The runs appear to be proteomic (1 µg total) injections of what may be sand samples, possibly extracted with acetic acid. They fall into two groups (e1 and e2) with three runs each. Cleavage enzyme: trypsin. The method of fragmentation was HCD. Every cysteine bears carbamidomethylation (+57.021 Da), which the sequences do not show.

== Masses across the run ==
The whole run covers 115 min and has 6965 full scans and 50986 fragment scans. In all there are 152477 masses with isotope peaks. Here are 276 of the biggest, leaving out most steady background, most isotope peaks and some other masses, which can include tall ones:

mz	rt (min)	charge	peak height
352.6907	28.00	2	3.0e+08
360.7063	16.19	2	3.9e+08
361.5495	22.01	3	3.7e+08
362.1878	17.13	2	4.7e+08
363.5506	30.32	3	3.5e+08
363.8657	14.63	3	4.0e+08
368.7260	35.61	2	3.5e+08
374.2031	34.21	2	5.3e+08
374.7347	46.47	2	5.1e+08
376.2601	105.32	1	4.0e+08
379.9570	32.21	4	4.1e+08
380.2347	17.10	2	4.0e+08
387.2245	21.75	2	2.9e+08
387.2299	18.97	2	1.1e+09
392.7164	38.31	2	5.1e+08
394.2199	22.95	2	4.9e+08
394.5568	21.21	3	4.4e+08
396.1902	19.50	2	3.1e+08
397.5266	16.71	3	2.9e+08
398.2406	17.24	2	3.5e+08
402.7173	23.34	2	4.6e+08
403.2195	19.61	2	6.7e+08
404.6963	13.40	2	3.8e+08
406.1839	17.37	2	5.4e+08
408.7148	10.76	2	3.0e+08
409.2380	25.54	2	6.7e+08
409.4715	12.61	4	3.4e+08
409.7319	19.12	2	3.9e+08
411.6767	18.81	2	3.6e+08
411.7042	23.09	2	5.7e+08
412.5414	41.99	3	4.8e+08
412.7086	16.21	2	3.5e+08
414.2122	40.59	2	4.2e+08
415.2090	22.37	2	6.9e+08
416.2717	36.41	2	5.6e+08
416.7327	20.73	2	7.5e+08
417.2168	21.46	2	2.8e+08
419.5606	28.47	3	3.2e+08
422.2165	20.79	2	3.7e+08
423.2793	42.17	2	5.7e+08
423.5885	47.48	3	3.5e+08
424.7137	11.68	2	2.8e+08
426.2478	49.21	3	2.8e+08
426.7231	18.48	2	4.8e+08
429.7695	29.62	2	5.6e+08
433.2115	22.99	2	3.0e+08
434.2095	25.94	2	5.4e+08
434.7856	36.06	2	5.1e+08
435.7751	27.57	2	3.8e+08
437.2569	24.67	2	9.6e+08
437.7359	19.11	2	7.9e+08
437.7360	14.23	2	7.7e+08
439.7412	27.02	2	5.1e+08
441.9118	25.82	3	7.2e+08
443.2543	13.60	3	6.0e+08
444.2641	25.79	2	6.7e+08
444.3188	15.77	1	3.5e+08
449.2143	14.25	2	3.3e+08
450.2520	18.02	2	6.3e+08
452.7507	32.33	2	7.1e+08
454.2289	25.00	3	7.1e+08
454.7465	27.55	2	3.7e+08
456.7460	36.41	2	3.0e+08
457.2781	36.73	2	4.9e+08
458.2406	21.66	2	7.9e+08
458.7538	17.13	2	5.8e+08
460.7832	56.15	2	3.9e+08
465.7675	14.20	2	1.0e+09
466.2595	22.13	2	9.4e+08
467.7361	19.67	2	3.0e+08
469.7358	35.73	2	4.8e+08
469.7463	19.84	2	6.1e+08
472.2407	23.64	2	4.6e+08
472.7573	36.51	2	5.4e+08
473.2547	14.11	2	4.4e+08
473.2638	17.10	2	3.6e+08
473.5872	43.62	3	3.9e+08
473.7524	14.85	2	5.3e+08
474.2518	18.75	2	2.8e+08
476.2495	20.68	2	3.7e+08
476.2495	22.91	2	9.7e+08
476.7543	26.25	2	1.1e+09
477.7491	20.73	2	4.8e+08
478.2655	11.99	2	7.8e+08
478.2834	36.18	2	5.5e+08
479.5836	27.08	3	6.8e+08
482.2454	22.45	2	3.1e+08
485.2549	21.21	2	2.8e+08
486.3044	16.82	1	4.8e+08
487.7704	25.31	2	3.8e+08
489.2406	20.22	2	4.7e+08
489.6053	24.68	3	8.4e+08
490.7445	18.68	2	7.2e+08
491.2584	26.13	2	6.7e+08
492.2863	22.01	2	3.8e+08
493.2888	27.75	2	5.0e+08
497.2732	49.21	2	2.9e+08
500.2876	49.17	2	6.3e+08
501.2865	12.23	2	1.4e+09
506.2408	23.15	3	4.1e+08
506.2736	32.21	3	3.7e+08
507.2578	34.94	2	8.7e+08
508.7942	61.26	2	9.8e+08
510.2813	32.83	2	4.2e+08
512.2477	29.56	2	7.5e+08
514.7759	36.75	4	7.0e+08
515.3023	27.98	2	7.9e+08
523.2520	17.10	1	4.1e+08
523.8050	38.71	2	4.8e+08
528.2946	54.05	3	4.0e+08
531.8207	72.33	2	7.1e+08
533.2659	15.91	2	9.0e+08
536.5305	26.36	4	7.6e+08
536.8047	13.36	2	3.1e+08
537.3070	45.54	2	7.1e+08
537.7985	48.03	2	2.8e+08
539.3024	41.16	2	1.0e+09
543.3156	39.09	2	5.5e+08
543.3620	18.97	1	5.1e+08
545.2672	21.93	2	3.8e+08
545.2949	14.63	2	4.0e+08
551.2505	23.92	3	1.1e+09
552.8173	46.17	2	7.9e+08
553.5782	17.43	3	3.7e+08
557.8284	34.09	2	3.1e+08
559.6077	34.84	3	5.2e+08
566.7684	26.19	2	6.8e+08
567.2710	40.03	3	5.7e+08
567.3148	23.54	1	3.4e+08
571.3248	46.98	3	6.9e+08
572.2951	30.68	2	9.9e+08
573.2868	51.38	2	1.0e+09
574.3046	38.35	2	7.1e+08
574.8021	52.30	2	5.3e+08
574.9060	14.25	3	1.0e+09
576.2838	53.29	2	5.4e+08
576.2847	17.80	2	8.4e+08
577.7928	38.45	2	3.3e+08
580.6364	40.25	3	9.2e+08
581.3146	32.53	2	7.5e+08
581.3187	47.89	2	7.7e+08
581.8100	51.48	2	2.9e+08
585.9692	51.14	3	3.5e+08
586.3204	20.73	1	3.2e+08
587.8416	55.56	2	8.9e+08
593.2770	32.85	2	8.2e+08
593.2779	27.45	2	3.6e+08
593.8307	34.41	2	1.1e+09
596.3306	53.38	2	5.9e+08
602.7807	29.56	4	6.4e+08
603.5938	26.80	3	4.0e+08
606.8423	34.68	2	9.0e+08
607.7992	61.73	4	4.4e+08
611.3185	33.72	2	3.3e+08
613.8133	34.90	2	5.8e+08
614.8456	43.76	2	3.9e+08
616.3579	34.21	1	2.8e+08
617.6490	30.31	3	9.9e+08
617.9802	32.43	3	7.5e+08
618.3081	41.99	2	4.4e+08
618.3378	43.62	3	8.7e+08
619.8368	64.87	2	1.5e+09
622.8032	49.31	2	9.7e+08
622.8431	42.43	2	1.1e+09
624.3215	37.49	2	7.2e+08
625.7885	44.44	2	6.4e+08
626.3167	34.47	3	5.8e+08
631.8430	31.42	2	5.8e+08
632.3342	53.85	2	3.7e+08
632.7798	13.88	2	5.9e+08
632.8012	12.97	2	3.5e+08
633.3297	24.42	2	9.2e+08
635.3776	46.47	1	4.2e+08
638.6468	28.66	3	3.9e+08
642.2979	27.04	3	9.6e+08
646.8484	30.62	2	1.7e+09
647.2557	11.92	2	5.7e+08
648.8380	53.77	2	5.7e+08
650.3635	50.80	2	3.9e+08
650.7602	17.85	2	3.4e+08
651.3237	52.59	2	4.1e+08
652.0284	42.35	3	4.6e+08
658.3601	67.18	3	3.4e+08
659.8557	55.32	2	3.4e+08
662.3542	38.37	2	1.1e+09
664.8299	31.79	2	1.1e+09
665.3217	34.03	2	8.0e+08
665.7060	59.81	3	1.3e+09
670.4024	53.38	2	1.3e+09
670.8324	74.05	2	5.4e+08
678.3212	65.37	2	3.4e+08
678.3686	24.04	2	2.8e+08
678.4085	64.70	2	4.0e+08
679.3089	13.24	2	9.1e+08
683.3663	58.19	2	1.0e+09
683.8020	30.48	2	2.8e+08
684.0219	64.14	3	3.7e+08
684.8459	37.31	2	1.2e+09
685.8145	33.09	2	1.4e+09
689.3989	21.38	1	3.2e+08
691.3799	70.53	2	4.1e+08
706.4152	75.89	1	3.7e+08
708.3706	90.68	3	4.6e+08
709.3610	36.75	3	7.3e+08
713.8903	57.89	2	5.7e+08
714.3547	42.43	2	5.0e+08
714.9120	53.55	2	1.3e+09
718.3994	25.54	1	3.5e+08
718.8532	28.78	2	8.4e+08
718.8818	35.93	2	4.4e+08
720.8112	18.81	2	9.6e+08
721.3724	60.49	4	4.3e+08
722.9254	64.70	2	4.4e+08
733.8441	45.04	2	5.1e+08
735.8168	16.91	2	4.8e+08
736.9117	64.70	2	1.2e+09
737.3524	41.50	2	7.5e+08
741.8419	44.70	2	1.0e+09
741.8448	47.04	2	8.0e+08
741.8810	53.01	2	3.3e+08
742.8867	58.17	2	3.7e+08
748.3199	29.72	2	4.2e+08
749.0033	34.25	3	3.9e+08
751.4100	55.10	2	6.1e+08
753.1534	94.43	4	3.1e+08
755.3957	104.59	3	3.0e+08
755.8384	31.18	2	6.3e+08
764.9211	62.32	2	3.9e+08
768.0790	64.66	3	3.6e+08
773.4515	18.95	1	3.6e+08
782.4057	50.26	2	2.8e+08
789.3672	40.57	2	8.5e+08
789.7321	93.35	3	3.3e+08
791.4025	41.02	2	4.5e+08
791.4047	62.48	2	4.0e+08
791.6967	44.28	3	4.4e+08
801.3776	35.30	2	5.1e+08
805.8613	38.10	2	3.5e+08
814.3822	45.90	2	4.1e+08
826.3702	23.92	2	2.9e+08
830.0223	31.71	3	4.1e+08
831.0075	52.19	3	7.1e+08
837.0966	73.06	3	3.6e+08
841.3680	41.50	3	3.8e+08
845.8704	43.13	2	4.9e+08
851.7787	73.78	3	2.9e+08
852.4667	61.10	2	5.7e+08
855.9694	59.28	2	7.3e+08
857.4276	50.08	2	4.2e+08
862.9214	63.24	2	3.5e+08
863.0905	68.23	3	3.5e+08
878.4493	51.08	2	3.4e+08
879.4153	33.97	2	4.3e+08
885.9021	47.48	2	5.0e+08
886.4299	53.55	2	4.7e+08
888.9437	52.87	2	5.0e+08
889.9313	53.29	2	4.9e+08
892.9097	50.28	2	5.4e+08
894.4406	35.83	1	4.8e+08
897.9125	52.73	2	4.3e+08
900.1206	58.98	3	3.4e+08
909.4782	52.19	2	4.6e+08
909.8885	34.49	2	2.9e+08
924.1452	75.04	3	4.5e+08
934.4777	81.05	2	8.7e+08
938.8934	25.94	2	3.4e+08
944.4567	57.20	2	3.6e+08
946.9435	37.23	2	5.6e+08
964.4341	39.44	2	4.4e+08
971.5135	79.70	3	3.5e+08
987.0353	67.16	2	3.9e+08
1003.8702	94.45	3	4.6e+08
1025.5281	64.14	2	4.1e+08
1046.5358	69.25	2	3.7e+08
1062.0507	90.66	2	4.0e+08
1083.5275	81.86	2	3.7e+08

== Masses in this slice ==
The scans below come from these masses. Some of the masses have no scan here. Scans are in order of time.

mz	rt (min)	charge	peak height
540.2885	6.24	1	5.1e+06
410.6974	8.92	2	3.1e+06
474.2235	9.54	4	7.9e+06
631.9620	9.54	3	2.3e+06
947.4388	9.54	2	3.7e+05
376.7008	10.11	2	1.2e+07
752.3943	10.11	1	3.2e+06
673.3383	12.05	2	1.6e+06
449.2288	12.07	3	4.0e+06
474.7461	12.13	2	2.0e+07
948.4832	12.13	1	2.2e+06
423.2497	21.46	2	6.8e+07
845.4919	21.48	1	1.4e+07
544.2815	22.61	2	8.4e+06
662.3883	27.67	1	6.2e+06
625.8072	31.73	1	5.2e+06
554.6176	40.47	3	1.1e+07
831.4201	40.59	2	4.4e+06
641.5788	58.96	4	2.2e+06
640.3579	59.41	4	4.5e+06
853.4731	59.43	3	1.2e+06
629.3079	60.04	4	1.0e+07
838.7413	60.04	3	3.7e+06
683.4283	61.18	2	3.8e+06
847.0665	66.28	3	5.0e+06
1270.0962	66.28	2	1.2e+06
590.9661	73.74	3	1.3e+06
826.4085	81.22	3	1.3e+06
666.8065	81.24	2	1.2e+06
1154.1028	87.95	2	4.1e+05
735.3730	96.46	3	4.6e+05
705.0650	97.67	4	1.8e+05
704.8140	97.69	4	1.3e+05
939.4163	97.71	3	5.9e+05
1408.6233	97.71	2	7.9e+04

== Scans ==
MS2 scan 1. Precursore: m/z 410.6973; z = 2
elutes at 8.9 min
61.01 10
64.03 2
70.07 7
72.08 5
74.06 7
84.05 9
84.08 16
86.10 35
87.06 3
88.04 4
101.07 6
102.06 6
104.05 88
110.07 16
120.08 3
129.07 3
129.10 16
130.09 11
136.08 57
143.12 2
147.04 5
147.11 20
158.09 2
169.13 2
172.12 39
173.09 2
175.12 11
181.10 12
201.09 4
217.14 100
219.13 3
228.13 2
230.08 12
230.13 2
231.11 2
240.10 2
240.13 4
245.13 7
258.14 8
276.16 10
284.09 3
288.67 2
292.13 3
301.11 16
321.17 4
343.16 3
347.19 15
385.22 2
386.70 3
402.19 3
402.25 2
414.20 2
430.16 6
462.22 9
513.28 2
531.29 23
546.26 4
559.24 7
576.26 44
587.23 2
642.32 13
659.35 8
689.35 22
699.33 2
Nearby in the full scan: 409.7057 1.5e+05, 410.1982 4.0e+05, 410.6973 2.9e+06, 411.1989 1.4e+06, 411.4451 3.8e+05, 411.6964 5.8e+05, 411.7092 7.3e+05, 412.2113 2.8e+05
Peaks accounted for:
* 147.11 = y(1)
* 276.16 = y(2)
* 347.19 = y(3)
* 462.22 = y(4)
* 576.26 = y(5)
* 689.35 = y(6)
* 245.13 = b(2)
* 129.10 = y(1)-18
* 130.09 = y(1)-17
* 258.14 = y(2)-18
* 559.24 = y(5)-17
* 217.14 = a(2)
* 173.09 = internal AE-28
* 201.09 = internal AE
* 228.13 = internal IN
* 230.08 = internal ND
* 301.11 = internal NDA
* 343.16 = internal IND
* 414.20 = internal INDA
* 430.16 = internal NDAE
* 84.05 = imm(E-18)
* 84.08 = imm(K-17)
* 86.10 = imm(L/I)
* 87.06 = imm(N)
* 88.04 = imm(D)
* 102.06 = imm(E)
* 104.05 = imm(M)
Interpretation: MINDAEK
Certainty: 99%

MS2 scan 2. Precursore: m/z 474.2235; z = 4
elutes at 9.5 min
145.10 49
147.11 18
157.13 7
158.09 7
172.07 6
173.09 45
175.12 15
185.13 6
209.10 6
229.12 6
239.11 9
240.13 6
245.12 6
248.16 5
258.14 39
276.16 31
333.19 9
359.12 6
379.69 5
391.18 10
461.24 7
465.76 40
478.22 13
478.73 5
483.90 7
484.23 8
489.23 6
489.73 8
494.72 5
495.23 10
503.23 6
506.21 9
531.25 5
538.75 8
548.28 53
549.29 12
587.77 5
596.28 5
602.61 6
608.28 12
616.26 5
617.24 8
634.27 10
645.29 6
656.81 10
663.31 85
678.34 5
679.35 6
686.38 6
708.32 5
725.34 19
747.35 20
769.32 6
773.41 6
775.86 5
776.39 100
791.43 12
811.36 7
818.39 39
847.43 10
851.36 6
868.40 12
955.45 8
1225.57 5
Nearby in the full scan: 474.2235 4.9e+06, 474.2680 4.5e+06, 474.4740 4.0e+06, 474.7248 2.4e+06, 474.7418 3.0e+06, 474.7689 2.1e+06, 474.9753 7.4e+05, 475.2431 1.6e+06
Peaks accounted for:
* 147.11 = y(1)
* 276.16 = y(2)
* 391.18 = y(3)
* 506.21 = y(4)
* 634.27 = y(5)
* 747.35 = y(6)
* 818.39 = y(7)
* 955.45 = y(8)
* 478.22 = y(8)^2+
* 1225.57 = y(11)
* 656.81 = y(12)^2+
* 725.34 = y(13)^2+
* 483.90 = y(13)^3+
* 775.86 = y(14)^2+
* 608.28 = y(17)^3+
* 538.75 = b(11)^2+
* 258.14 = y(2)-18
* 616.26 = y(5)-18
* 617.24 = y(5)-17
* 359.12 = internal QDD
* 484.23 = y(13)^3+ isotope
Interpretation: AGNTTHSGNVHAIQDDEK
Certainty: 99%
Probable second peptide in the scan: TALDSQSAR, charge 2, m/z 474.74; its peaks: b(2) 173.09, y(1) 175.12, y(3) 333.19, y(4) 461.24, y(5) 548.28, y(6) 663.31, y(7) 776.39, y(8) 847.43

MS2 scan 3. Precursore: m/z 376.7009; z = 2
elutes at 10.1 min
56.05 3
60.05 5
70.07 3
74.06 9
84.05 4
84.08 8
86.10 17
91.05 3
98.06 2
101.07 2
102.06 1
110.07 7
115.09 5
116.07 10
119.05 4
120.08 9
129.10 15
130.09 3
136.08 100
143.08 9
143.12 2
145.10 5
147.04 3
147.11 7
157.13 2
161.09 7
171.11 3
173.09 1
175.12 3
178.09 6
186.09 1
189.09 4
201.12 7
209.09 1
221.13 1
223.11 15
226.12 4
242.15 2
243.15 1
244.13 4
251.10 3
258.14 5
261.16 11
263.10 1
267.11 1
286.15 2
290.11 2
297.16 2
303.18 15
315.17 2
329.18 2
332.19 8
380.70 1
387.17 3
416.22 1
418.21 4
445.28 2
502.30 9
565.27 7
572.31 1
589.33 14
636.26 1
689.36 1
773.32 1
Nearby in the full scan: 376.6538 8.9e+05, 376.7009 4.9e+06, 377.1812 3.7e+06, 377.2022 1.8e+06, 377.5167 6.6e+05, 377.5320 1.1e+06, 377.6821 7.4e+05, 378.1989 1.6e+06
Peaks accounted for:
* 147.11 = y(1)
* 261.16 = y(2)
* 332.19 = y(3)
* 445.28 = y(4)
* 502.30 = y(5)
* 589.33 = y(6)
* 251.10 = b(2)
* 129.10 = y(1)-18
* 130.09 = y(1)-17
* 243.15 = y(2)-18
* 244.13 = y(2)-17
* 315.17 = y(3)-17
* 572.31 = y(6)-17
* 290.11 = b(3)-18
* 223.11 = a(2)
* 143.12 = internal GL-28
* 171.11 = internal GL
* 186.09 = internal AN
* 242.15 = internal GLA
* 258.14 = internal SGL
* 329.18 = internal SGLA
* 60.05 = imm(S)
* 84.08 = imm(K-17)
* 86.10 = imm(L/I)
* 136.08 = imm(Y)
Interpretation: YSGLANK
Certainty: 99%

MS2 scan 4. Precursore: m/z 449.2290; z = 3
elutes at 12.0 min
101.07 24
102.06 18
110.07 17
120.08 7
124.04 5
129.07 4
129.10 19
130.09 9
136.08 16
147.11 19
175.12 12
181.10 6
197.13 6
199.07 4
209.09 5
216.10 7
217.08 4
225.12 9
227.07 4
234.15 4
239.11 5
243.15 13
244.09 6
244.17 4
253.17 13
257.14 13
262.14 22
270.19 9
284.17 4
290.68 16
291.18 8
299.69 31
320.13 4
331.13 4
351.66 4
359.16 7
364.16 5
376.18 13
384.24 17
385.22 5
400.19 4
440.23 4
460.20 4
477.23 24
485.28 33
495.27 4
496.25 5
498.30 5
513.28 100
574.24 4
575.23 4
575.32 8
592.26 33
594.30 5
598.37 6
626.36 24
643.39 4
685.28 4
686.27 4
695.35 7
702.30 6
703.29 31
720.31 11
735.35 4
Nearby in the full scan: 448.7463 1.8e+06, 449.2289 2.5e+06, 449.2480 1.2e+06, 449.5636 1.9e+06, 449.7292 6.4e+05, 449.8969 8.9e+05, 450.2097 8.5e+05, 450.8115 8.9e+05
Peaks accounted for:
* 147.11 = y(1)
* 262.14 = y(2)
* 376.18 = y(3)
* 477.23 = y(4)
* 592.26 = y(5)
* 720.31 = y(6)
* 270.19 = b(2)
* 384.24 = b(3)
* 513.28 = b(4)
* 257.14 = b(4)^2+
* 626.36 = b(5)
* 129.10 = y(1)-18
* 130.09 = y(1)-17
* 359.16 = y(3)-17
* 460.20 = y(4)-17
* 575.23 = y(5)-17
* 702.30 = y(6)-18
* 703.29 = y(6)-17
* 351.66 = y(6)-18^2+
* 253.17 = b(2)-17
* 495.27 = b(4)-18
* 496.25 = b(4)-17
* 485.28 = a(4)
* 598.37 = a(5)
* 199.07 = internal DT-18
* 216.10 = internal TN
* 217.08 = internal DT
* 244.09 = internal NE
* 331.13 = internal DTN
* 400.19 = internal RNE
* 101.07 = imm(Q)
* 102.06 = imm(E)
Interpretation: LRNELQDTNDK
Certainty: 99%

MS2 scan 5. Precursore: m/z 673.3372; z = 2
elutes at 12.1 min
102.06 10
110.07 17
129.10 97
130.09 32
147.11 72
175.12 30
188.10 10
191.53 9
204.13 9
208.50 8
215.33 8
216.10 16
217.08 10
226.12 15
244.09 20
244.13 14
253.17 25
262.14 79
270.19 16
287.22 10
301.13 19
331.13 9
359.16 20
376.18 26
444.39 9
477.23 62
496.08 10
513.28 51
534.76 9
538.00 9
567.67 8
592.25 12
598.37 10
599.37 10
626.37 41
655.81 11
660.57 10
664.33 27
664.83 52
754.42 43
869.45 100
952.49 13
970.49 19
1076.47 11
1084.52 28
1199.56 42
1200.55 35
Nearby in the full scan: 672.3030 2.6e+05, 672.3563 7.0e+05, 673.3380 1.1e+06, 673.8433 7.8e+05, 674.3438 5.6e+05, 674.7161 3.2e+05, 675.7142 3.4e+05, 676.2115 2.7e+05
Same neutral mass as scan 4, in a different charge state and at about the same time. The peaks in common include scan 4's b(2), b(4), b(5), y(1), y(2), y(3), y(4) and y(5).
Peaks accounted for:
* 147.11 = y(1)
* 262.14 = y(2)
* 376.18 = y(3)
* 477.23 = y(4)
* 592.25 = y(5)
* 1076.47 = y(9)
* 270.19 = b(2)
* 513.28 = b(4)
* 626.37 = b(5)
* 754.42 = b(6)
* 869.45 = b(7)
* 970.49 = b(8)
* 1084.52 = b(9)
* 1199.56 = b(10)
* 129.10 = y(1)-18
* 130.09 = y(1)-17
* 244.13 = y(2)-18
* 359.16 = y(3)-17
* 253.17 = b(2)-17
* 952.49 = b(8)-18
* 664.33 = p-18^2+
* 664.83 = p-17^2+
* 188.10 = internal TN-28
* 216.10 = internal TN
* 217.08 = internal DT
* 244.09 = internal NE
* 331.13 = internal DTN
* 102.06 = imm(E)
Interpretation: LRNELQDTNDK
Certainty: 90%

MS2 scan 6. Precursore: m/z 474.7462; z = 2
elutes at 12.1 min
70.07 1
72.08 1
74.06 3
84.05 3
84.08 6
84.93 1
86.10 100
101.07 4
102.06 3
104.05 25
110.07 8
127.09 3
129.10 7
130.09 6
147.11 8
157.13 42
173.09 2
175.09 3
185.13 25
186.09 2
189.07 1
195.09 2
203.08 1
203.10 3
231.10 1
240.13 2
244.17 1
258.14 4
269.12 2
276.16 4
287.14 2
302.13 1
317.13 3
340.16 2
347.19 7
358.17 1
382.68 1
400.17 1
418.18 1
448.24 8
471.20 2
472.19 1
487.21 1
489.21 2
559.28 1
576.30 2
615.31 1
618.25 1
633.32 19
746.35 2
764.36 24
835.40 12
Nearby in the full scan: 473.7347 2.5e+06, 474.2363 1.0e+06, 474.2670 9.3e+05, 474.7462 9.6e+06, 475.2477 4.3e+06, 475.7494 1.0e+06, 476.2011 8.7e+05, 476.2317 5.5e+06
Peaks accounted for:
* 147.11 = y(1)
* 276.16 = y(2)
* 347.19 = y(3)
* 448.24 = y(4)
* 576.30 = y(5)
* 633.32 = y(6)
* 764.36 = y(7)
* 382.68 = y(7)^2+
* 835.40 = y(8)
* 185.13 = b(2)
* 129.10 = y(1)-18
* 130.09 = y(1)-17
* 258.14 = y(2)-18
* 615.31 = y(6)-18
* 746.35 = y(7)-18
* 157.13 = a(2)
* 173.09 = internal TA
* 175.09 = internal AM-28
* 186.09 = internal GQ
* 189.07 = internal MG
* 203.08 = internal AM
* 269.12 = internal GQT-18
* 287.14 = internal GQT
* 302.13 = internal TAE
* 317.13 = internal MGQ
* 358.17 = internal GQTA
* 418.18 = internal MGQT
* 74.06 = imm(T)
* 84.05 = imm(E-18)
* 84.08 = imm(K-17)
* 86.10 = imm(L/I)
* 101.07 = imm(Q)
* 102.06 = imm(E)
* 104.05 = imm(M)
Interpretation: LAMGQTAEK
Certainty: 99%

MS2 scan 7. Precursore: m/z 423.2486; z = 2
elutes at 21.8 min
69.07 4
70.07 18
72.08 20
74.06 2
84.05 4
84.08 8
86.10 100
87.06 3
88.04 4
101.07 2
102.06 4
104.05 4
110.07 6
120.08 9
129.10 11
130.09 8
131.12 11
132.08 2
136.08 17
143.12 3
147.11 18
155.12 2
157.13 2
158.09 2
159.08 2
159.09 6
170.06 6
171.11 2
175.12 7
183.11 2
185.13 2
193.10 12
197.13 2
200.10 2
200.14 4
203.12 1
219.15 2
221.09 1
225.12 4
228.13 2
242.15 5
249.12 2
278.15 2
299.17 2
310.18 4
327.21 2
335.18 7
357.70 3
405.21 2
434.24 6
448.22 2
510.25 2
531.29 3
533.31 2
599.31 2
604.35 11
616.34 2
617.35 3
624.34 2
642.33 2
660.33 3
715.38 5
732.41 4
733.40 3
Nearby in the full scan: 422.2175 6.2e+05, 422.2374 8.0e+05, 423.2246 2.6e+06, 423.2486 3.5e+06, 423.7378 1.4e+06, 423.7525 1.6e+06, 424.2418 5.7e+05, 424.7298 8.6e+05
Peaks accounted for:
* 147.11 = y(1)
* 278.15 = y(2)
* 335.18 = y(3)
* 434.24 = y(4)
* 533.31 = y(5)
* 604.35 = y(6)
* 732.41 = y(7)
* 242.15 = b(2)
* 129.10 = y(1)-18
* 130.09 = y(1)-17
* 715.38 = y(7)-17
* 225.12 = b(2)-17
* 143.12 = internal AV-28
* 171.11 = internal AV
* 200.10 = internal QA
* 299.17 = internal QAV
* 72.08 = imm(V)
* 84.05 = imm(Q-17)
* 84.08 = imm(K-17)
* 86.10 = imm(L/I)
* 101.07 = imm(Q)
* 104.05 = imm(M)
Interpretation: IQAVVGMK
Certainty: 99%

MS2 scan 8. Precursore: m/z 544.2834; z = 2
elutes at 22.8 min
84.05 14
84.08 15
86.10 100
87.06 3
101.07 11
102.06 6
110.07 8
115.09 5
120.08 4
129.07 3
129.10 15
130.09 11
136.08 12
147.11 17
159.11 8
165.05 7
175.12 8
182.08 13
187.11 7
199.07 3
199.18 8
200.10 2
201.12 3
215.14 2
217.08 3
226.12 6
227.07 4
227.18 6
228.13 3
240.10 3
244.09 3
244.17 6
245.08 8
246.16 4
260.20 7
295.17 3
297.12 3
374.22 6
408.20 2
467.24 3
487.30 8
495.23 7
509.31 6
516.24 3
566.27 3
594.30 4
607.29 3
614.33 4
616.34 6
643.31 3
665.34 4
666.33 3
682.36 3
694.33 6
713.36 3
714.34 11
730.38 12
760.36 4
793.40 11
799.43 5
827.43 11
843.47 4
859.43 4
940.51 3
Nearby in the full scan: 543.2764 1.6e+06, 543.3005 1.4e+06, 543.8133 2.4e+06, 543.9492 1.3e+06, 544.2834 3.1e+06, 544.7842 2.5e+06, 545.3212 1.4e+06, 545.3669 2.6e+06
Peaks accounted for:
* 182.08 = y(1)
* 295.17 = y(2)
* 730.38 = y(6)
* 187.11 = b(2)
* 495.23 = b(6)
* 594.30 = b(7)
* 665.34 = b(8)
* 793.40 = b(9)
* 713.36 = y(6)-17
* 226.12 = b(3)-18
* 159.11 = a(2)
* 467.24 = a(6)
* 200.10 = internal AQ
* 84.05 = imm(Q-17)
* 86.10 = imm(L/I)
* 101.07 = imm(Q)
* 110.07 = imm(H)
* 136.08 = imm(Y)
Interpretation: VSGGGHVAQIY
Certainty: 99%

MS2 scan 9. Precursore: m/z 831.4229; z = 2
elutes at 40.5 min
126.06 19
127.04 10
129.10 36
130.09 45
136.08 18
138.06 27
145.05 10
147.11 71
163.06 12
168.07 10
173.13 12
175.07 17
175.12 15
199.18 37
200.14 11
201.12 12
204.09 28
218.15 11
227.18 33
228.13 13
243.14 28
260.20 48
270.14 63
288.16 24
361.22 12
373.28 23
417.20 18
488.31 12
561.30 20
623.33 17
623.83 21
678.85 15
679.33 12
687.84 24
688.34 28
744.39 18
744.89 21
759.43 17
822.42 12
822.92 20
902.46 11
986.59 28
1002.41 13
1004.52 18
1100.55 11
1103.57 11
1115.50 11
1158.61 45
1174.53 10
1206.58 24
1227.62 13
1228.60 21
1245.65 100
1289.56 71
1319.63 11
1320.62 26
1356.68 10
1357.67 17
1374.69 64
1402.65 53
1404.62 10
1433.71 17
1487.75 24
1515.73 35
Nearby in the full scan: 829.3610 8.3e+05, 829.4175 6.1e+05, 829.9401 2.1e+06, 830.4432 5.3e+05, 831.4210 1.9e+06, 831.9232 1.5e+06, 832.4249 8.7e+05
Peaks accounted for:
* 147.11 = y(1)
* 260.20 = y(2)
* 373.28 = y(3)
* 488.31 = y(4)
* 759.43 = y(6)
* 1158.61 = y(10)
* 1245.65 = y(11)
* 623.33 = y(11)^2+
* 1374.69 = y(12)
* 687.84 = y(12)^2+
* 744.39 = y(13)^2+
* 175.07 = b(2)
* 288.16 = b(3)
* 417.20 = b(4)
* 1174.53 = b(11)
* 1289.56 = b(12)
* 1402.65 = b(13)
* 1515.73 = b(14)
* 129.10 = y(1)-18
* 130.09 = y(1)-17
* 1227.62 = y(11)-18
* 1228.60 = y(11)-17
* 1356.68 = y(12)-18
* 1357.67 = y(12)-17
* 678.85 = y(12)-18^2+
* 679.33 = y(12)-17^2+
* 270.14 = b(3)-18
* 822.42 = p-18^2+
* 822.92 = p-17^2+
* 173.13 = internal SI-28
* 199.18 = internal LL-28
* 200.14 = internal NI-28
* 201.12 = internal SI
* 227.18 = internal LL
* 228.13 = internal NI
* 243.14 = internal IE
* 623.83 = y(11)^2+ isotope
* 688.34 = y(12)^2+ isotope
* 744.89 = y(13)^2+ isotope
Interpretation: SSIESGDNIRDDLLK
Certainty: 99%

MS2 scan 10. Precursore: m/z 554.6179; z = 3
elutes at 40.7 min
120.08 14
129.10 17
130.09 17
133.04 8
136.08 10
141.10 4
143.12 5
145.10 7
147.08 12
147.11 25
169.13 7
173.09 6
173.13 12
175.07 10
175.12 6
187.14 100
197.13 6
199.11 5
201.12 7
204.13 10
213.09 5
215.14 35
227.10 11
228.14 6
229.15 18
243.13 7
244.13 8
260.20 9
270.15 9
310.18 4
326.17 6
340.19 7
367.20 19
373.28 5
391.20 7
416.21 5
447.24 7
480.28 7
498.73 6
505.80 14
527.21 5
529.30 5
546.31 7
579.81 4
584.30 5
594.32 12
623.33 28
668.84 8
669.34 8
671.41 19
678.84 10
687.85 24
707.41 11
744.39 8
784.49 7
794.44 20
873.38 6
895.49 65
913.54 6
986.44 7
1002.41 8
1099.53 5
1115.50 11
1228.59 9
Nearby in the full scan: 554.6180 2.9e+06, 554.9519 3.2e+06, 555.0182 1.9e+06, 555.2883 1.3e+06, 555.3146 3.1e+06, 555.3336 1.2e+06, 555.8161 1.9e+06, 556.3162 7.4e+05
The same neutral mass as scan 9, at another charge and at about the same time. Shared peaks include scan 9's b(2), y(1), y(2), y(3), y(11)^2+, y(12)^2+ and y(13)^2+.
Peaks accounted for:
* 147.11 = y(1)
* 260.20 = y(2)
* 373.28 = y(3)
* 187.14 = y(3)^2+
* 579.81 = y(10)^2+
* 623.33 = y(11)^2+
* 687.85 = y(12)^2+
* 744.39 = y(13)^2+
* 175.07 = b(2)
* 129.10 = y(1)-18
* 130.09 = y(1)-17
* 678.84 = y(12)-18^2+
* 270.15 = b(3)-18
* 147.08 = a(2)
Interpretation: SSIESGDNIRDDLLK
Certainty: 99%
Probable second peptide in the scan: TLTSLNLYGK, charge 2, m/z 555.31; its peaks: y(2) 204.13, b(2) 215.14, y(3) 367.20, y(4) 480.28, y(5) 594.32, y(6) 707.41, y(7) 794.44, y(8) 895.49

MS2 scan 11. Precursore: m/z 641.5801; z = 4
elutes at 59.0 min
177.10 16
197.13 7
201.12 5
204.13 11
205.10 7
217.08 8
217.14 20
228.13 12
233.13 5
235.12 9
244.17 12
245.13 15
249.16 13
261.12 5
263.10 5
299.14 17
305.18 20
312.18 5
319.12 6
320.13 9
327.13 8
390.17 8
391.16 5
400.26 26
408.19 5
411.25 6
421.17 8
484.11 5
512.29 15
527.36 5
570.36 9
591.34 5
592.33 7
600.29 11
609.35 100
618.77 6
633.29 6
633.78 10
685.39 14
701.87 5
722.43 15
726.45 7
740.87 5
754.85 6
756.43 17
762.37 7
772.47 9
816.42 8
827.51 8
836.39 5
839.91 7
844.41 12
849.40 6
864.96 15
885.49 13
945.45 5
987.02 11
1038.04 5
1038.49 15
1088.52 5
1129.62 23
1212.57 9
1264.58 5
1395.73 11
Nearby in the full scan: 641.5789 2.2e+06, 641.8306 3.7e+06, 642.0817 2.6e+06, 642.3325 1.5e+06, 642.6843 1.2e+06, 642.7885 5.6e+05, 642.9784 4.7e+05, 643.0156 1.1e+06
Peaks accounted for:
* 312.18 = y(2)
* 411.25 = y(3)
* 512.29 = y(4)
* 609.35 = y(5)
* 305.18 = y(5)^2+
* 722.43 = y(6)
* 885.49 = y(7)
* 1129.62 = y(9)
* 1395.73 = y(11)
* 816.42 = y(13)^2+
* 864.96 = y(14)^2+
* 987.02 = y(16)^2+
* 228.13 = b(3)
* 839.91 = b(15)^2+
* 591.34 = y(5)-18
* 592.33 = y(5)-17
* 320.13 = internal GFD
* 391.16 = internal AGFD
* 408.19 = internal PFY
* 421.17 = internal GFDT
* 600.29 = internal PHVHE
Interpretation: VAGFDTPFPHVHEPFYLPTVHR
Certainty: 99%

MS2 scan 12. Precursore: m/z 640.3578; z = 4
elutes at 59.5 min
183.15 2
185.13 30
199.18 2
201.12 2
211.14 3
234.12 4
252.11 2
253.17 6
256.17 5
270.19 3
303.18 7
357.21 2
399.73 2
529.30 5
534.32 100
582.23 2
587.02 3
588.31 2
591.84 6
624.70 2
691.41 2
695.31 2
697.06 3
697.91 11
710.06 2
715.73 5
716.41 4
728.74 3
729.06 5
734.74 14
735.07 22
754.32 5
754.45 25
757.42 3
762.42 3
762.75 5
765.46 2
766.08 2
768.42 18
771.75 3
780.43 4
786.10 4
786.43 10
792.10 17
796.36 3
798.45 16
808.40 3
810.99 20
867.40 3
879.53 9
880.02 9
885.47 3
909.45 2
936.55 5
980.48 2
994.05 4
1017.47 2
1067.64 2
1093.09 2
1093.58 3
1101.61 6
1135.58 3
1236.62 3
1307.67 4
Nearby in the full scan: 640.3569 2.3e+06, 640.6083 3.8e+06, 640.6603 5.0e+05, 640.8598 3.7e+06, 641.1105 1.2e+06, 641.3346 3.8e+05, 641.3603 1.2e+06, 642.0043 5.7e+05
Peaks accounted for:
* 303.18 = y(3)
* 588.31 = y(6)
* 798.45 = y(8)
* 399.73 = y(8)^2+
* 1067.64 = y(10)
* 534.32 = y(10)^2+
* 591.84 = y(11)^2+
* 697.91 = y(13)^2+
* 754.45 = y(14)^2+
* 810.99 = y(15)^2+
* 879.53 = y(16)^2+
* 936.55 = y(17)^2+
* 624.70 = y(17)^3+
* 994.05 = y(18)^2+
* 715.73 = y(20)^3+
* 1101.61 = y(21)^2+
* 734.74 = y(21)^3+
* 768.42 = y(22)^3+
* 792.10 = y(23)^3+
* 185.13 = b(2)
* 256.17 = b(3)
* 357.21 = b(4)
* 771.75 = b(23)^3+
* 780.43 = y(8)-18
* 1093.09 = y(21)-17^2+
* 183.15 = internal PI-28
* 211.14 = internal PI
* 252.11 = internal NH
* 270.19 = internal LR
* 735.07 = y(21)^3+ isotope
Interpretation: ALATGGTDNHLLLVDLRPIGVEGAR
Certainty: 99%

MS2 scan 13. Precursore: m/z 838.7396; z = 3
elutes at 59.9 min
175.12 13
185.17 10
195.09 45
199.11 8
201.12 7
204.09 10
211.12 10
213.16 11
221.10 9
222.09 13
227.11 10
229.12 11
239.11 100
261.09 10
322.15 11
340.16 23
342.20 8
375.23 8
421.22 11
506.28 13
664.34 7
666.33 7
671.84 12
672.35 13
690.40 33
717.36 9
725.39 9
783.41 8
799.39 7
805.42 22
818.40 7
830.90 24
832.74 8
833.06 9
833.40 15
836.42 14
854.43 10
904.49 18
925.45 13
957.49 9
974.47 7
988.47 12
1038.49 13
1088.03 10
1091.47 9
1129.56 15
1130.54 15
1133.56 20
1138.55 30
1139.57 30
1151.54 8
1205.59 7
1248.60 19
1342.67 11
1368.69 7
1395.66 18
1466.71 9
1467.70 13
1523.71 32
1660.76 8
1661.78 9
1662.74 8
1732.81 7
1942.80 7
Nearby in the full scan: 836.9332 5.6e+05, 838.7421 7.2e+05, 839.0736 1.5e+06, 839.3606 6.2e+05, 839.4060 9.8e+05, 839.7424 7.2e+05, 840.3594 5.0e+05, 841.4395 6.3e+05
Peaks accounted for:
* 175.12 = y(1)
* 375.23 = y(3)
* 506.28 = y(4)
* 690.40 = y(6)
* 805.42 = y(7)
* 904.49 = y(8)
* 1133.56 = y(10)
* 1248.60 = y(11)
* 1395.66 = y(12)
* 1466.71 = y(13)
* 1523.71 = y(14)
* 1660.76 = y(15)
* 830.90 = y(15)^2+
* 1038.49 = y(20)^2+
* 1088.03 = y(21)^2+
* 1138.55 = y(22)^2+
* 239.11 = b(2)
* 340.16 = b(3)
* 783.41 = b(8)
* 854.43 = b(9)
* 1129.56 = y(22)-18^2+
* 221.10 = b(2)-18
* 322.15 = b(3)-18
* 421.22 = b(4)-18
* 666.33 = b(7)-18
* 836.42 = b(9)-18
* 211.12 = a(2)
* 832.74 = p-18^3+
* 833.06 = p-17^3+
* 195.09 = internal HG
* 201.12 = internal TV
* 833.40 = p-17^3+ isotope
Interpretation: THTVTSGVAHGAFDNDVDALMSLR
Certainty: 99%

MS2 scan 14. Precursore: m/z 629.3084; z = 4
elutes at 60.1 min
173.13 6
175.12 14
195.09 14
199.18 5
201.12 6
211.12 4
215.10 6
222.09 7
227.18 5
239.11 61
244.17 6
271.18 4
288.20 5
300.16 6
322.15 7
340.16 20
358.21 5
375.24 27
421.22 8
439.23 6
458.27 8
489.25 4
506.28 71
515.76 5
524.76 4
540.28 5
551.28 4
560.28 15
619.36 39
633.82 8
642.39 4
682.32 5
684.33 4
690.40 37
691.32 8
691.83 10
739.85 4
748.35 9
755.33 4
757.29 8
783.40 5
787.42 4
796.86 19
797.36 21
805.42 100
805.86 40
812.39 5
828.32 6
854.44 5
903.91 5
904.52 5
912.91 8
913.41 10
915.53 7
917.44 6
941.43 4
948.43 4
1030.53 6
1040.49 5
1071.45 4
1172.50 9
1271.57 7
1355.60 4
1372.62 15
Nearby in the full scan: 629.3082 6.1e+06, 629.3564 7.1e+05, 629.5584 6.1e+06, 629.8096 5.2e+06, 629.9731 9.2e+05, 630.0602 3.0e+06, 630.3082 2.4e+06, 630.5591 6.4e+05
The same neutral mass as scan 13, at another charge and at about the same time. The peaks in common include scan 13's b(3), b(8), b(9), y(1), y(3), y(4), y(6) and y(7).
Peaks accounted for:
* 175.12 = y(1)
* 288.20 = y(2)
* 375.24 = y(3)
* 506.28 = y(4)
* 619.36 = y(5)
* 690.40 = y(6)
* 805.42 = y(7)
* 239.11 = b(2)
* 340.16 = b(3)
* 439.23 = b(4)
* 540.28 = b(5)
* 684.33 = b(7)
* 783.40 = b(8)
* 854.44 = b(9)
* 524.76 = b(11)^2+
* 560.28 = b(12)^2+
* 633.82 = b(13)^2+
* 691.32 = b(14)^2+
* 748.35 = b(15)^2+
* 805.86 = b(16)^2+
* 912.91 = b(18)^2+
* 948.43 = b(19)^2+
* 271.18 = y(2)-17
* 358.21 = y(3)-17
* 489.25 = y(4)-17
* 787.42 = y(7)-18
* 322.15 = b(3)-18
* 421.22 = b(4)-18
* 515.76 = b(11)-18^2+
* 551.28 = b(12)-18^2+
* 682.32 = b(14)-18^2+
* 796.86 = b(16)-18^2+
* 903.91 = b(18)-18^2+
* 211.12 = a(2)
* 173.13 = internal TV-28
* 195.09 = internal HG
* 201.12 = internal TV
* 215.10 = internal DV
* 300.16 = internal DAL
* 691.83 = b(14)^2+ isotope
* 797.36 = b(16)-18^2+ isotope
* 913.41 = b(18)^2+ isotope
Interpretation: THTVTSGVAHGAFDNDVDALMSLR
Certainty: 99%

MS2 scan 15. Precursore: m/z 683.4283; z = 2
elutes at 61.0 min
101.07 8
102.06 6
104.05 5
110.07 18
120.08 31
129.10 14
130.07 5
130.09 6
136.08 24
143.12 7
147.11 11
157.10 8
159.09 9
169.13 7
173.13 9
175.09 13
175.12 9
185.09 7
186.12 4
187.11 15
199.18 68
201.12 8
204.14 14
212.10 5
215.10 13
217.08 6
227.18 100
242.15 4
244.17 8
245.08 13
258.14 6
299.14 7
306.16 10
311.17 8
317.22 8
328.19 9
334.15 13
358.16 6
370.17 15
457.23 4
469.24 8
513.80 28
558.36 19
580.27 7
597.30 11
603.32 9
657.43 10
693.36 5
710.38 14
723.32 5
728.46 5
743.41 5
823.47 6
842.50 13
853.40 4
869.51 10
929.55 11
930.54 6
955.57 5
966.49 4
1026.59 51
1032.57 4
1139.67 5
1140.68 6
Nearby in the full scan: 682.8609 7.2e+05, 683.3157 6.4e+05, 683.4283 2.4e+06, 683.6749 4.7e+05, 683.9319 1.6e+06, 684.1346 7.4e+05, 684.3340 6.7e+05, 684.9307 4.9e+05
Peaks accounted for:
* 147.11 = y(1)
* 204.14 = y(2)
* 317.22 = y(3)
* 558.36 = y(6)
* 657.43 = y(7)
* 728.46 = y(8)
* 842.50 = y(9)
* 929.55 = y(10)
* 1026.59 = y(11)
* 513.80 = y(11)^2+
* 1139.67 = y(12)
* 227.18 = b(2)
* 129.10 = y(1)-18
* 130.09 = y(1)-17
* 186.12 = y(2)-18
* 187.11 = y(2)-17
* 199.18 = a(2)
* 157.10 = internal VG
* 185.09 = internal PS
* 242.15 = internal GAI
* 299.14 = internal PSN
* 370.17 = internal PSNA
* 469.24 = internal PSNAV
* 1140.68 = y(12) isotope
Interpretation: ILIPSNAVGAIIGK
Certainty: 99%

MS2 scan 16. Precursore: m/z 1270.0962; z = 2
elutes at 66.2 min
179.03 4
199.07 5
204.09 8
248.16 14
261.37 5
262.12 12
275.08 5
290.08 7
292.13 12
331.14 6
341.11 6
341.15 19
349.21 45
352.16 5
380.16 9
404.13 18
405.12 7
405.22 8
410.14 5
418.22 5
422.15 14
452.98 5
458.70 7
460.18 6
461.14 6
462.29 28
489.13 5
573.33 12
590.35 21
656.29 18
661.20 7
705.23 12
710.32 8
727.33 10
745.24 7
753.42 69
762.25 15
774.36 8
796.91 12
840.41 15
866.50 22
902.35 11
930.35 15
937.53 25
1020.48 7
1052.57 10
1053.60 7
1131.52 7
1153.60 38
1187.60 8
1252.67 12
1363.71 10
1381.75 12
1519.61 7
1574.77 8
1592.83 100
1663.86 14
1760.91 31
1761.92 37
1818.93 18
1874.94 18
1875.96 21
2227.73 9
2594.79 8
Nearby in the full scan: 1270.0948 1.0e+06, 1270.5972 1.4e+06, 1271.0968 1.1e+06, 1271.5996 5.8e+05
Peaks accounted for:
* 248.16 = y(2)
* 349.21 = y(3)
* 462.29 = y(4)
* 590.35 = y(5)
* 753.42 = y(6)
* 866.50 = y(7)
* 937.53 = y(8)
* 1052.57 = y(9)
* 1153.60 = y(10)
* 1252.67 = y(11)
* 1592.83 = y(14)
* 796.91 = y(14)^2+
* 1663.86 = y(15)
* 1760.91 = y(16)
* 1874.94 = y(18)
* 262.12 = b(2)
* 422.15 = b(3)
* 573.33 = y(5)-17
* 1363.71 = y(12)-17
* 405.12 = b(3)-17
* 705.23 = b(6)-17
* 762.25 = b(7)-17
* 930.35 = b(9)-17
* 275.08 = internal NC
* 290.08 = internal CE
* 292.13 = internal YQ
* 341.15 = internal PDQ
* 404.13 = internal NCE
* 405.22 = internal IYQ
* 461.14 = internal CENG
* 656.29 = internal PDQVTD
* 1761.92 = y(16) isotope
Interpretation: FNCENGGPAPDQVTDAIYQITTK
Certainty: 99%

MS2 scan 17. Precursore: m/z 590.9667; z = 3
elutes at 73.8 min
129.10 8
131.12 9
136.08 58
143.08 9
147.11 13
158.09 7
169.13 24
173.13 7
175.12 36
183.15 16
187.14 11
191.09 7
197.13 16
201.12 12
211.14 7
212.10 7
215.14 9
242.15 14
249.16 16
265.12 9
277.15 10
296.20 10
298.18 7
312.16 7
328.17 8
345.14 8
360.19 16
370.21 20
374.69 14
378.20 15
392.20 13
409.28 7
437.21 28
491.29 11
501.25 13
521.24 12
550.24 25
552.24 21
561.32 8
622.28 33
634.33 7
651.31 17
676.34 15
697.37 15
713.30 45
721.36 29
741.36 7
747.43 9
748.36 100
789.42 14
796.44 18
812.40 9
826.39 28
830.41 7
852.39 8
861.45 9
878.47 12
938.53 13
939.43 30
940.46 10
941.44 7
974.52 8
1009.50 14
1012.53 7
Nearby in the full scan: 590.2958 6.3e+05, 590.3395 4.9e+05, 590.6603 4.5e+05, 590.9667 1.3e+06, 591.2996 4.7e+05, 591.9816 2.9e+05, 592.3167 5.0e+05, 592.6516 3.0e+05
Peaks accounted for:
* 147.11 = y(1)
* 392.20 = y(3)
* 521.24 = y(4)
* 622.28 = y(5)
* 721.36 = y(6)
* 852.39 = y(7)
* 939.43 = y(8)
* 215.14 = b(2)
* 378.20 = b(3)
* 491.29 = b(4)
* 129.10 = y(1)-18
* 197.13 = b(2)-18
* 360.19 = b(3)-18
* 187.14 = a(2)
* 298.18 = internal PIS
* 345.14 = internal TEN
* 136.08 = imm(Y)
Interpretation: LTYLMPISMVTENMK
Certainty: 99%

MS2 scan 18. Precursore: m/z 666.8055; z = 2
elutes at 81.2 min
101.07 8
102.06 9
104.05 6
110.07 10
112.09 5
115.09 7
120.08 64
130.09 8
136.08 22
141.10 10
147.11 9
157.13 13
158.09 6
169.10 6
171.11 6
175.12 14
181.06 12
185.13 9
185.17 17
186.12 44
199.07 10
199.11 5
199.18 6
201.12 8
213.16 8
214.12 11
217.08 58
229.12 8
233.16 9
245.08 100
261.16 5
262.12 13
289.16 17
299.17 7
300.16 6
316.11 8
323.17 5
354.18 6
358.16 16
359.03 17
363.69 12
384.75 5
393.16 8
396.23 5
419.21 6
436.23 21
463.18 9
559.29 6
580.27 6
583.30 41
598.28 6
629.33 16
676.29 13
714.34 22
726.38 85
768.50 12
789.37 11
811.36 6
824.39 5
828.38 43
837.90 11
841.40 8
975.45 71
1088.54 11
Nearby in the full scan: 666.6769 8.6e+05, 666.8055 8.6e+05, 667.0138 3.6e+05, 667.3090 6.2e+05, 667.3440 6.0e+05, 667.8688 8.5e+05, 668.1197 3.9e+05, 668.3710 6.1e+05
Peaks accounted for:
* 175.12 = y(1)
* 289.16 = y(3)
* 436.23 = y(4)
* 583.30 = y(5)
* 714.34 = y(6)
* 828.38 = y(7)
* 975.45 = y(8)
* 1088.54 = y(9)
* 245.08 = b(2)
* 358.16 = b(3)
* 158.09 = y(1)-17
* 419.21 = y(4)-17
* 811.36 = y(7)-17
* 217.08 = a(2)
* 233.16 = internal IF-28
* 261.16 = internal IF
* 262.12 = internal FN
* 393.16 = internal FNM
* 102.06 = imm(E)
* 104.05 = imm(M)
* 112.09 = imm(R-17)
* 120.08 = imm(F)
Interpretation: DEIFNMFFGGR
Certainty: 99%
Probable second peptide in the scan: NVFDEAILAALDPPQQEK, charge 3, m/z 666.68; its peaks: y(1) 147.11, b(2) 214.12, y(5) 629.33, b(6) 676.29, y(6) 726.38, b(7) 789.37, y(7) 841.40

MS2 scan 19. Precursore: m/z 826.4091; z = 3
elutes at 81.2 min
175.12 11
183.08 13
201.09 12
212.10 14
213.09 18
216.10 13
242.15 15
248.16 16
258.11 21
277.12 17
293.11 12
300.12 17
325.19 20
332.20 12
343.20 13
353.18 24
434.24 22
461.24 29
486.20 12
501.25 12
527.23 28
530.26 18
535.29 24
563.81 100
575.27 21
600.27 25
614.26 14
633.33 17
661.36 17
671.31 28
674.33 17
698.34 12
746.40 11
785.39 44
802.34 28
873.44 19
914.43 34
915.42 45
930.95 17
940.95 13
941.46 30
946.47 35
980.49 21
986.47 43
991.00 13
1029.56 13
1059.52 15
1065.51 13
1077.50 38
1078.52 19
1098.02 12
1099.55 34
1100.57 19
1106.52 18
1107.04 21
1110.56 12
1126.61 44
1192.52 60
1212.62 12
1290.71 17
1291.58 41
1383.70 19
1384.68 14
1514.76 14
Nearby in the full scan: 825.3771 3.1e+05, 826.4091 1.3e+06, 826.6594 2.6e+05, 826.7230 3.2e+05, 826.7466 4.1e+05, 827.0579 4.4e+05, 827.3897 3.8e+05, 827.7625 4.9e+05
Peaks accounted for:
* 175.12 = y(1)
* 600.27 = y(4)
* 671.31 = y(5)
* 802.34 = y(6)
* 915.42 = y(7)
* 986.47 = y(8)
* 1099.55 = y(9)
* 1212.62 = y(10)
* 1383.70 = y(12)
* 1514.76 = y(13)
* 930.95 = y(17)^2+
* 980.49 = y(18)^2+
* 1110.56 = y(20)^2+
* 201.09 = b(2)
* 258.11 = b(3)
* 183.08 = b(2)-18
* 353.18 = b(4)-18
* 242.15 = internal AGL
Interpretation: EAGLFVTSGTMGNLLAIMAHCQR
Certainty: 99%

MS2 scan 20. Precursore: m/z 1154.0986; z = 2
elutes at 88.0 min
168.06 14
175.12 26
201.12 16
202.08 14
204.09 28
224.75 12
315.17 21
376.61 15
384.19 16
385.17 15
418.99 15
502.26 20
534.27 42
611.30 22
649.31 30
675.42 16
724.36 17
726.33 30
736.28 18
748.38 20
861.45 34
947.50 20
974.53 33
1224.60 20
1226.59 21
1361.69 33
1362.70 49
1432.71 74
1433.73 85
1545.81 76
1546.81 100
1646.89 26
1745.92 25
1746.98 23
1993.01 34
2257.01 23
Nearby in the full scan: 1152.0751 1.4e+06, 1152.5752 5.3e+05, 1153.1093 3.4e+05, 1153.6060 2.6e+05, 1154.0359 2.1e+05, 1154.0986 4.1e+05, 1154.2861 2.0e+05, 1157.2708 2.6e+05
Peaks accounted for:
* 175.12 = y(1)
* 534.27 = y(4)
* 649.31 = y(5)
* 861.45 = y(7)
* 974.53 = y(8)
* 1361.69 = y(11)
* 1432.71 = y(12)
* 1545.81 = y(13)
* 1745.92 = y(15)
* 202.08 = b(2)
* 315.17 = b(3)
* 384.19 = b(4)-18
* 385.17 = b(4)-17
* 201.12 = internal SI
* 1362.70 = y(11) isotope
* 1546.81 = y(13) isotope
Interpretation: NSISSATVLACNLLLVDEVMR at M+2
Certainty: 98%

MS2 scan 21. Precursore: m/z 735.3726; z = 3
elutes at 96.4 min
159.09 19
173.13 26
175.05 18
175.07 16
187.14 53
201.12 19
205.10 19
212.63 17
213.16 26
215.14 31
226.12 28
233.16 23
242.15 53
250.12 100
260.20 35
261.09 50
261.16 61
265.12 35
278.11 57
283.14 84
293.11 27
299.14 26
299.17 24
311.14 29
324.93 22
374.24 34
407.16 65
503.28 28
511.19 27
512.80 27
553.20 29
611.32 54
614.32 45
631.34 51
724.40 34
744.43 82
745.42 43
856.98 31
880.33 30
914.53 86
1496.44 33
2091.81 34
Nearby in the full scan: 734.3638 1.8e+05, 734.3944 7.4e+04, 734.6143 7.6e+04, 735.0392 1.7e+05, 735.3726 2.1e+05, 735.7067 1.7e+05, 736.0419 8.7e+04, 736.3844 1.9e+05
Peaks accounted for:
* 261.16 = y(2)
* 374.24 = y(3)
* 503.28 = y(4)
* 631.34 = y(5)
* 744.43 = y(6)
* 914.53 = y(8)
* 278.11 = b(2)
* 407.16 = b(3)
* 614.32 = y(5)-17
* 512.80 = y(9)-18^2+
* 261.09 = b(2)-17
* 553.20 = b(4)-17
* 250.12 = a(2)
* 173.13 = internal SL-28
* 201.12 = internal SL
* 242.15 = internal LQ
* 265.12 = internal YE-28
* 293.11 = internal YE
* 299.17 = internal LQG
Interpretation: NYEYYDSLLQGIIQELNK at M+1
Certainty: 90%

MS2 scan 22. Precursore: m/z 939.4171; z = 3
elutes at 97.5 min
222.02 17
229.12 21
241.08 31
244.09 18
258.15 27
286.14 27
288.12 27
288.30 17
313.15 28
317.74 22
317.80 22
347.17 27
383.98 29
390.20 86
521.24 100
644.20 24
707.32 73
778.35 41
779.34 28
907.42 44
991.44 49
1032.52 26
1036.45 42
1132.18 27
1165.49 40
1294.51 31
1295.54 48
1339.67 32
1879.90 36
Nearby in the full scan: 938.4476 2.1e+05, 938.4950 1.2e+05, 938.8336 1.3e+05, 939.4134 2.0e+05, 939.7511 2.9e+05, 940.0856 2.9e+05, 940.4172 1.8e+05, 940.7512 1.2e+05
Peaks accounted for:
* 390.20 = y(3)
* 521.24 = y(4)
* 707.32 = y(5)
* 778.35 = y(6)
* 1036.45 = y(8)
* 1165.49 = y(9)
* 1294.51 = y(10)
* 229.12 = b(2)
* 991.44 = b(9)
* 258.15 = y(2)-18
* 244.09 = internal NE
* 286.14 = internal LGD
* 288.12 = internal SEA
* 347.17 = internal AFQ
Interpretation: LDESEAFQAFLGDVEEEEAWMNEK
Certainty: 90%

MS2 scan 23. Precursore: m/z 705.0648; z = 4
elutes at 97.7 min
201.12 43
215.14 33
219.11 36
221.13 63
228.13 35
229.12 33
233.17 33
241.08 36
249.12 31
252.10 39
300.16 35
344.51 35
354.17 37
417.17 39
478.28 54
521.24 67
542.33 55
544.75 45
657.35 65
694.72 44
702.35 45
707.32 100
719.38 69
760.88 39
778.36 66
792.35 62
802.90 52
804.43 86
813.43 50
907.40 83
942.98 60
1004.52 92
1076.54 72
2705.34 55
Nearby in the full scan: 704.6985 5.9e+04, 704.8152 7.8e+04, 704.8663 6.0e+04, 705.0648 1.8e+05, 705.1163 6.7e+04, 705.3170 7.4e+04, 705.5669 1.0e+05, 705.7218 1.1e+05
Peaks accounted for:
* 521.24 = y(4)
* 707.32 = y(5)
* 354.17 = y(5)^2+
* 778.36 = y(6)
* 907.40 = y(7)
* 229.12 = b(2)
* 792.35 = b(7)
* 201.12 = a(2)
Interpretation: LDESEAFQAFLGDVEEEEAWMNEK at M+1
Certainty: 90%

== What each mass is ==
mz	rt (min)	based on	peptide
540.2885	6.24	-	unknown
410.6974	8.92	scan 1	MINDAEK
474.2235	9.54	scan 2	AGNTTHSGNVHAIQDDEK
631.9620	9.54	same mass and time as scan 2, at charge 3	AGNTTHSGNVHAIQDDEK
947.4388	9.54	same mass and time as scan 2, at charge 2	AGNTTHSGNVHAIQDDEK
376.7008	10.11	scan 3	YSGLANK
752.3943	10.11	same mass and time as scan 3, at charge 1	YSGLANK
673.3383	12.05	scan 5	LRNELQDTNDK
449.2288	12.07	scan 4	LRNELQDTNDK
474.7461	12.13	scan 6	LAMGQTAEK
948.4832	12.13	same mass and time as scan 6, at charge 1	LAMGQTAEK
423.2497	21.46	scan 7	IQAVVGMK
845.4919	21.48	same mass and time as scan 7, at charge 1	IQAVVGMK
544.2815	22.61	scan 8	VSGGGHVAQIY
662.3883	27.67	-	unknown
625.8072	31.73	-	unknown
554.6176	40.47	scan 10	SSIESGDNIRDDLLK
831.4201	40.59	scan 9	SSIESGDNIRDDLLK
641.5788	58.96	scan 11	VAGFDTPFPHVHEPFYLPTVHR
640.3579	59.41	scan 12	ALATGGTDNHLLLVDLRPIGVEGAR
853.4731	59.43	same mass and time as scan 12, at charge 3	ALATGGTDNHLLLVDLRPIGVEGAR
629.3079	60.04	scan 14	THTVTSGVAHGAFDNDVDALMSLR
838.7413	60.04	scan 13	THTVTSGVAHGAFDNDVDALMSLR
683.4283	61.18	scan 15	ILIPSNAVGAIIGK
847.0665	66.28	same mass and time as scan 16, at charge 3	FNCENGGPAPDQVTDAIYQITTK
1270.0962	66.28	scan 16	FNCENGGPAPDQVTDAIYQITTK
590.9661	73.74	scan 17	LTYLMPISMVTENMK
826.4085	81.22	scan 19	EAGLFVTSGTMGNLLAIMAHCQR
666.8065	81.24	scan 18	DEIFNMFFGGR
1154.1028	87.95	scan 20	NSISSATVLACNLLLVDEVMR at M+2
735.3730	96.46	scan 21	NYEYYDSLLQGIIQELNK at M+1
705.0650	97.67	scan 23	LDESEAFQAFLGDVEEEEAWMNEK at M+1
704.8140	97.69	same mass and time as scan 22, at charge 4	LDESEAFQAFLGDVEEEEAWMNEK
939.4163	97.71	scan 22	LDESEAFQAFLGDVEEEEAWMNEK
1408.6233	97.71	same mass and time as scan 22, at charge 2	LDESEAFQAFLGDVEEEEAWMNEK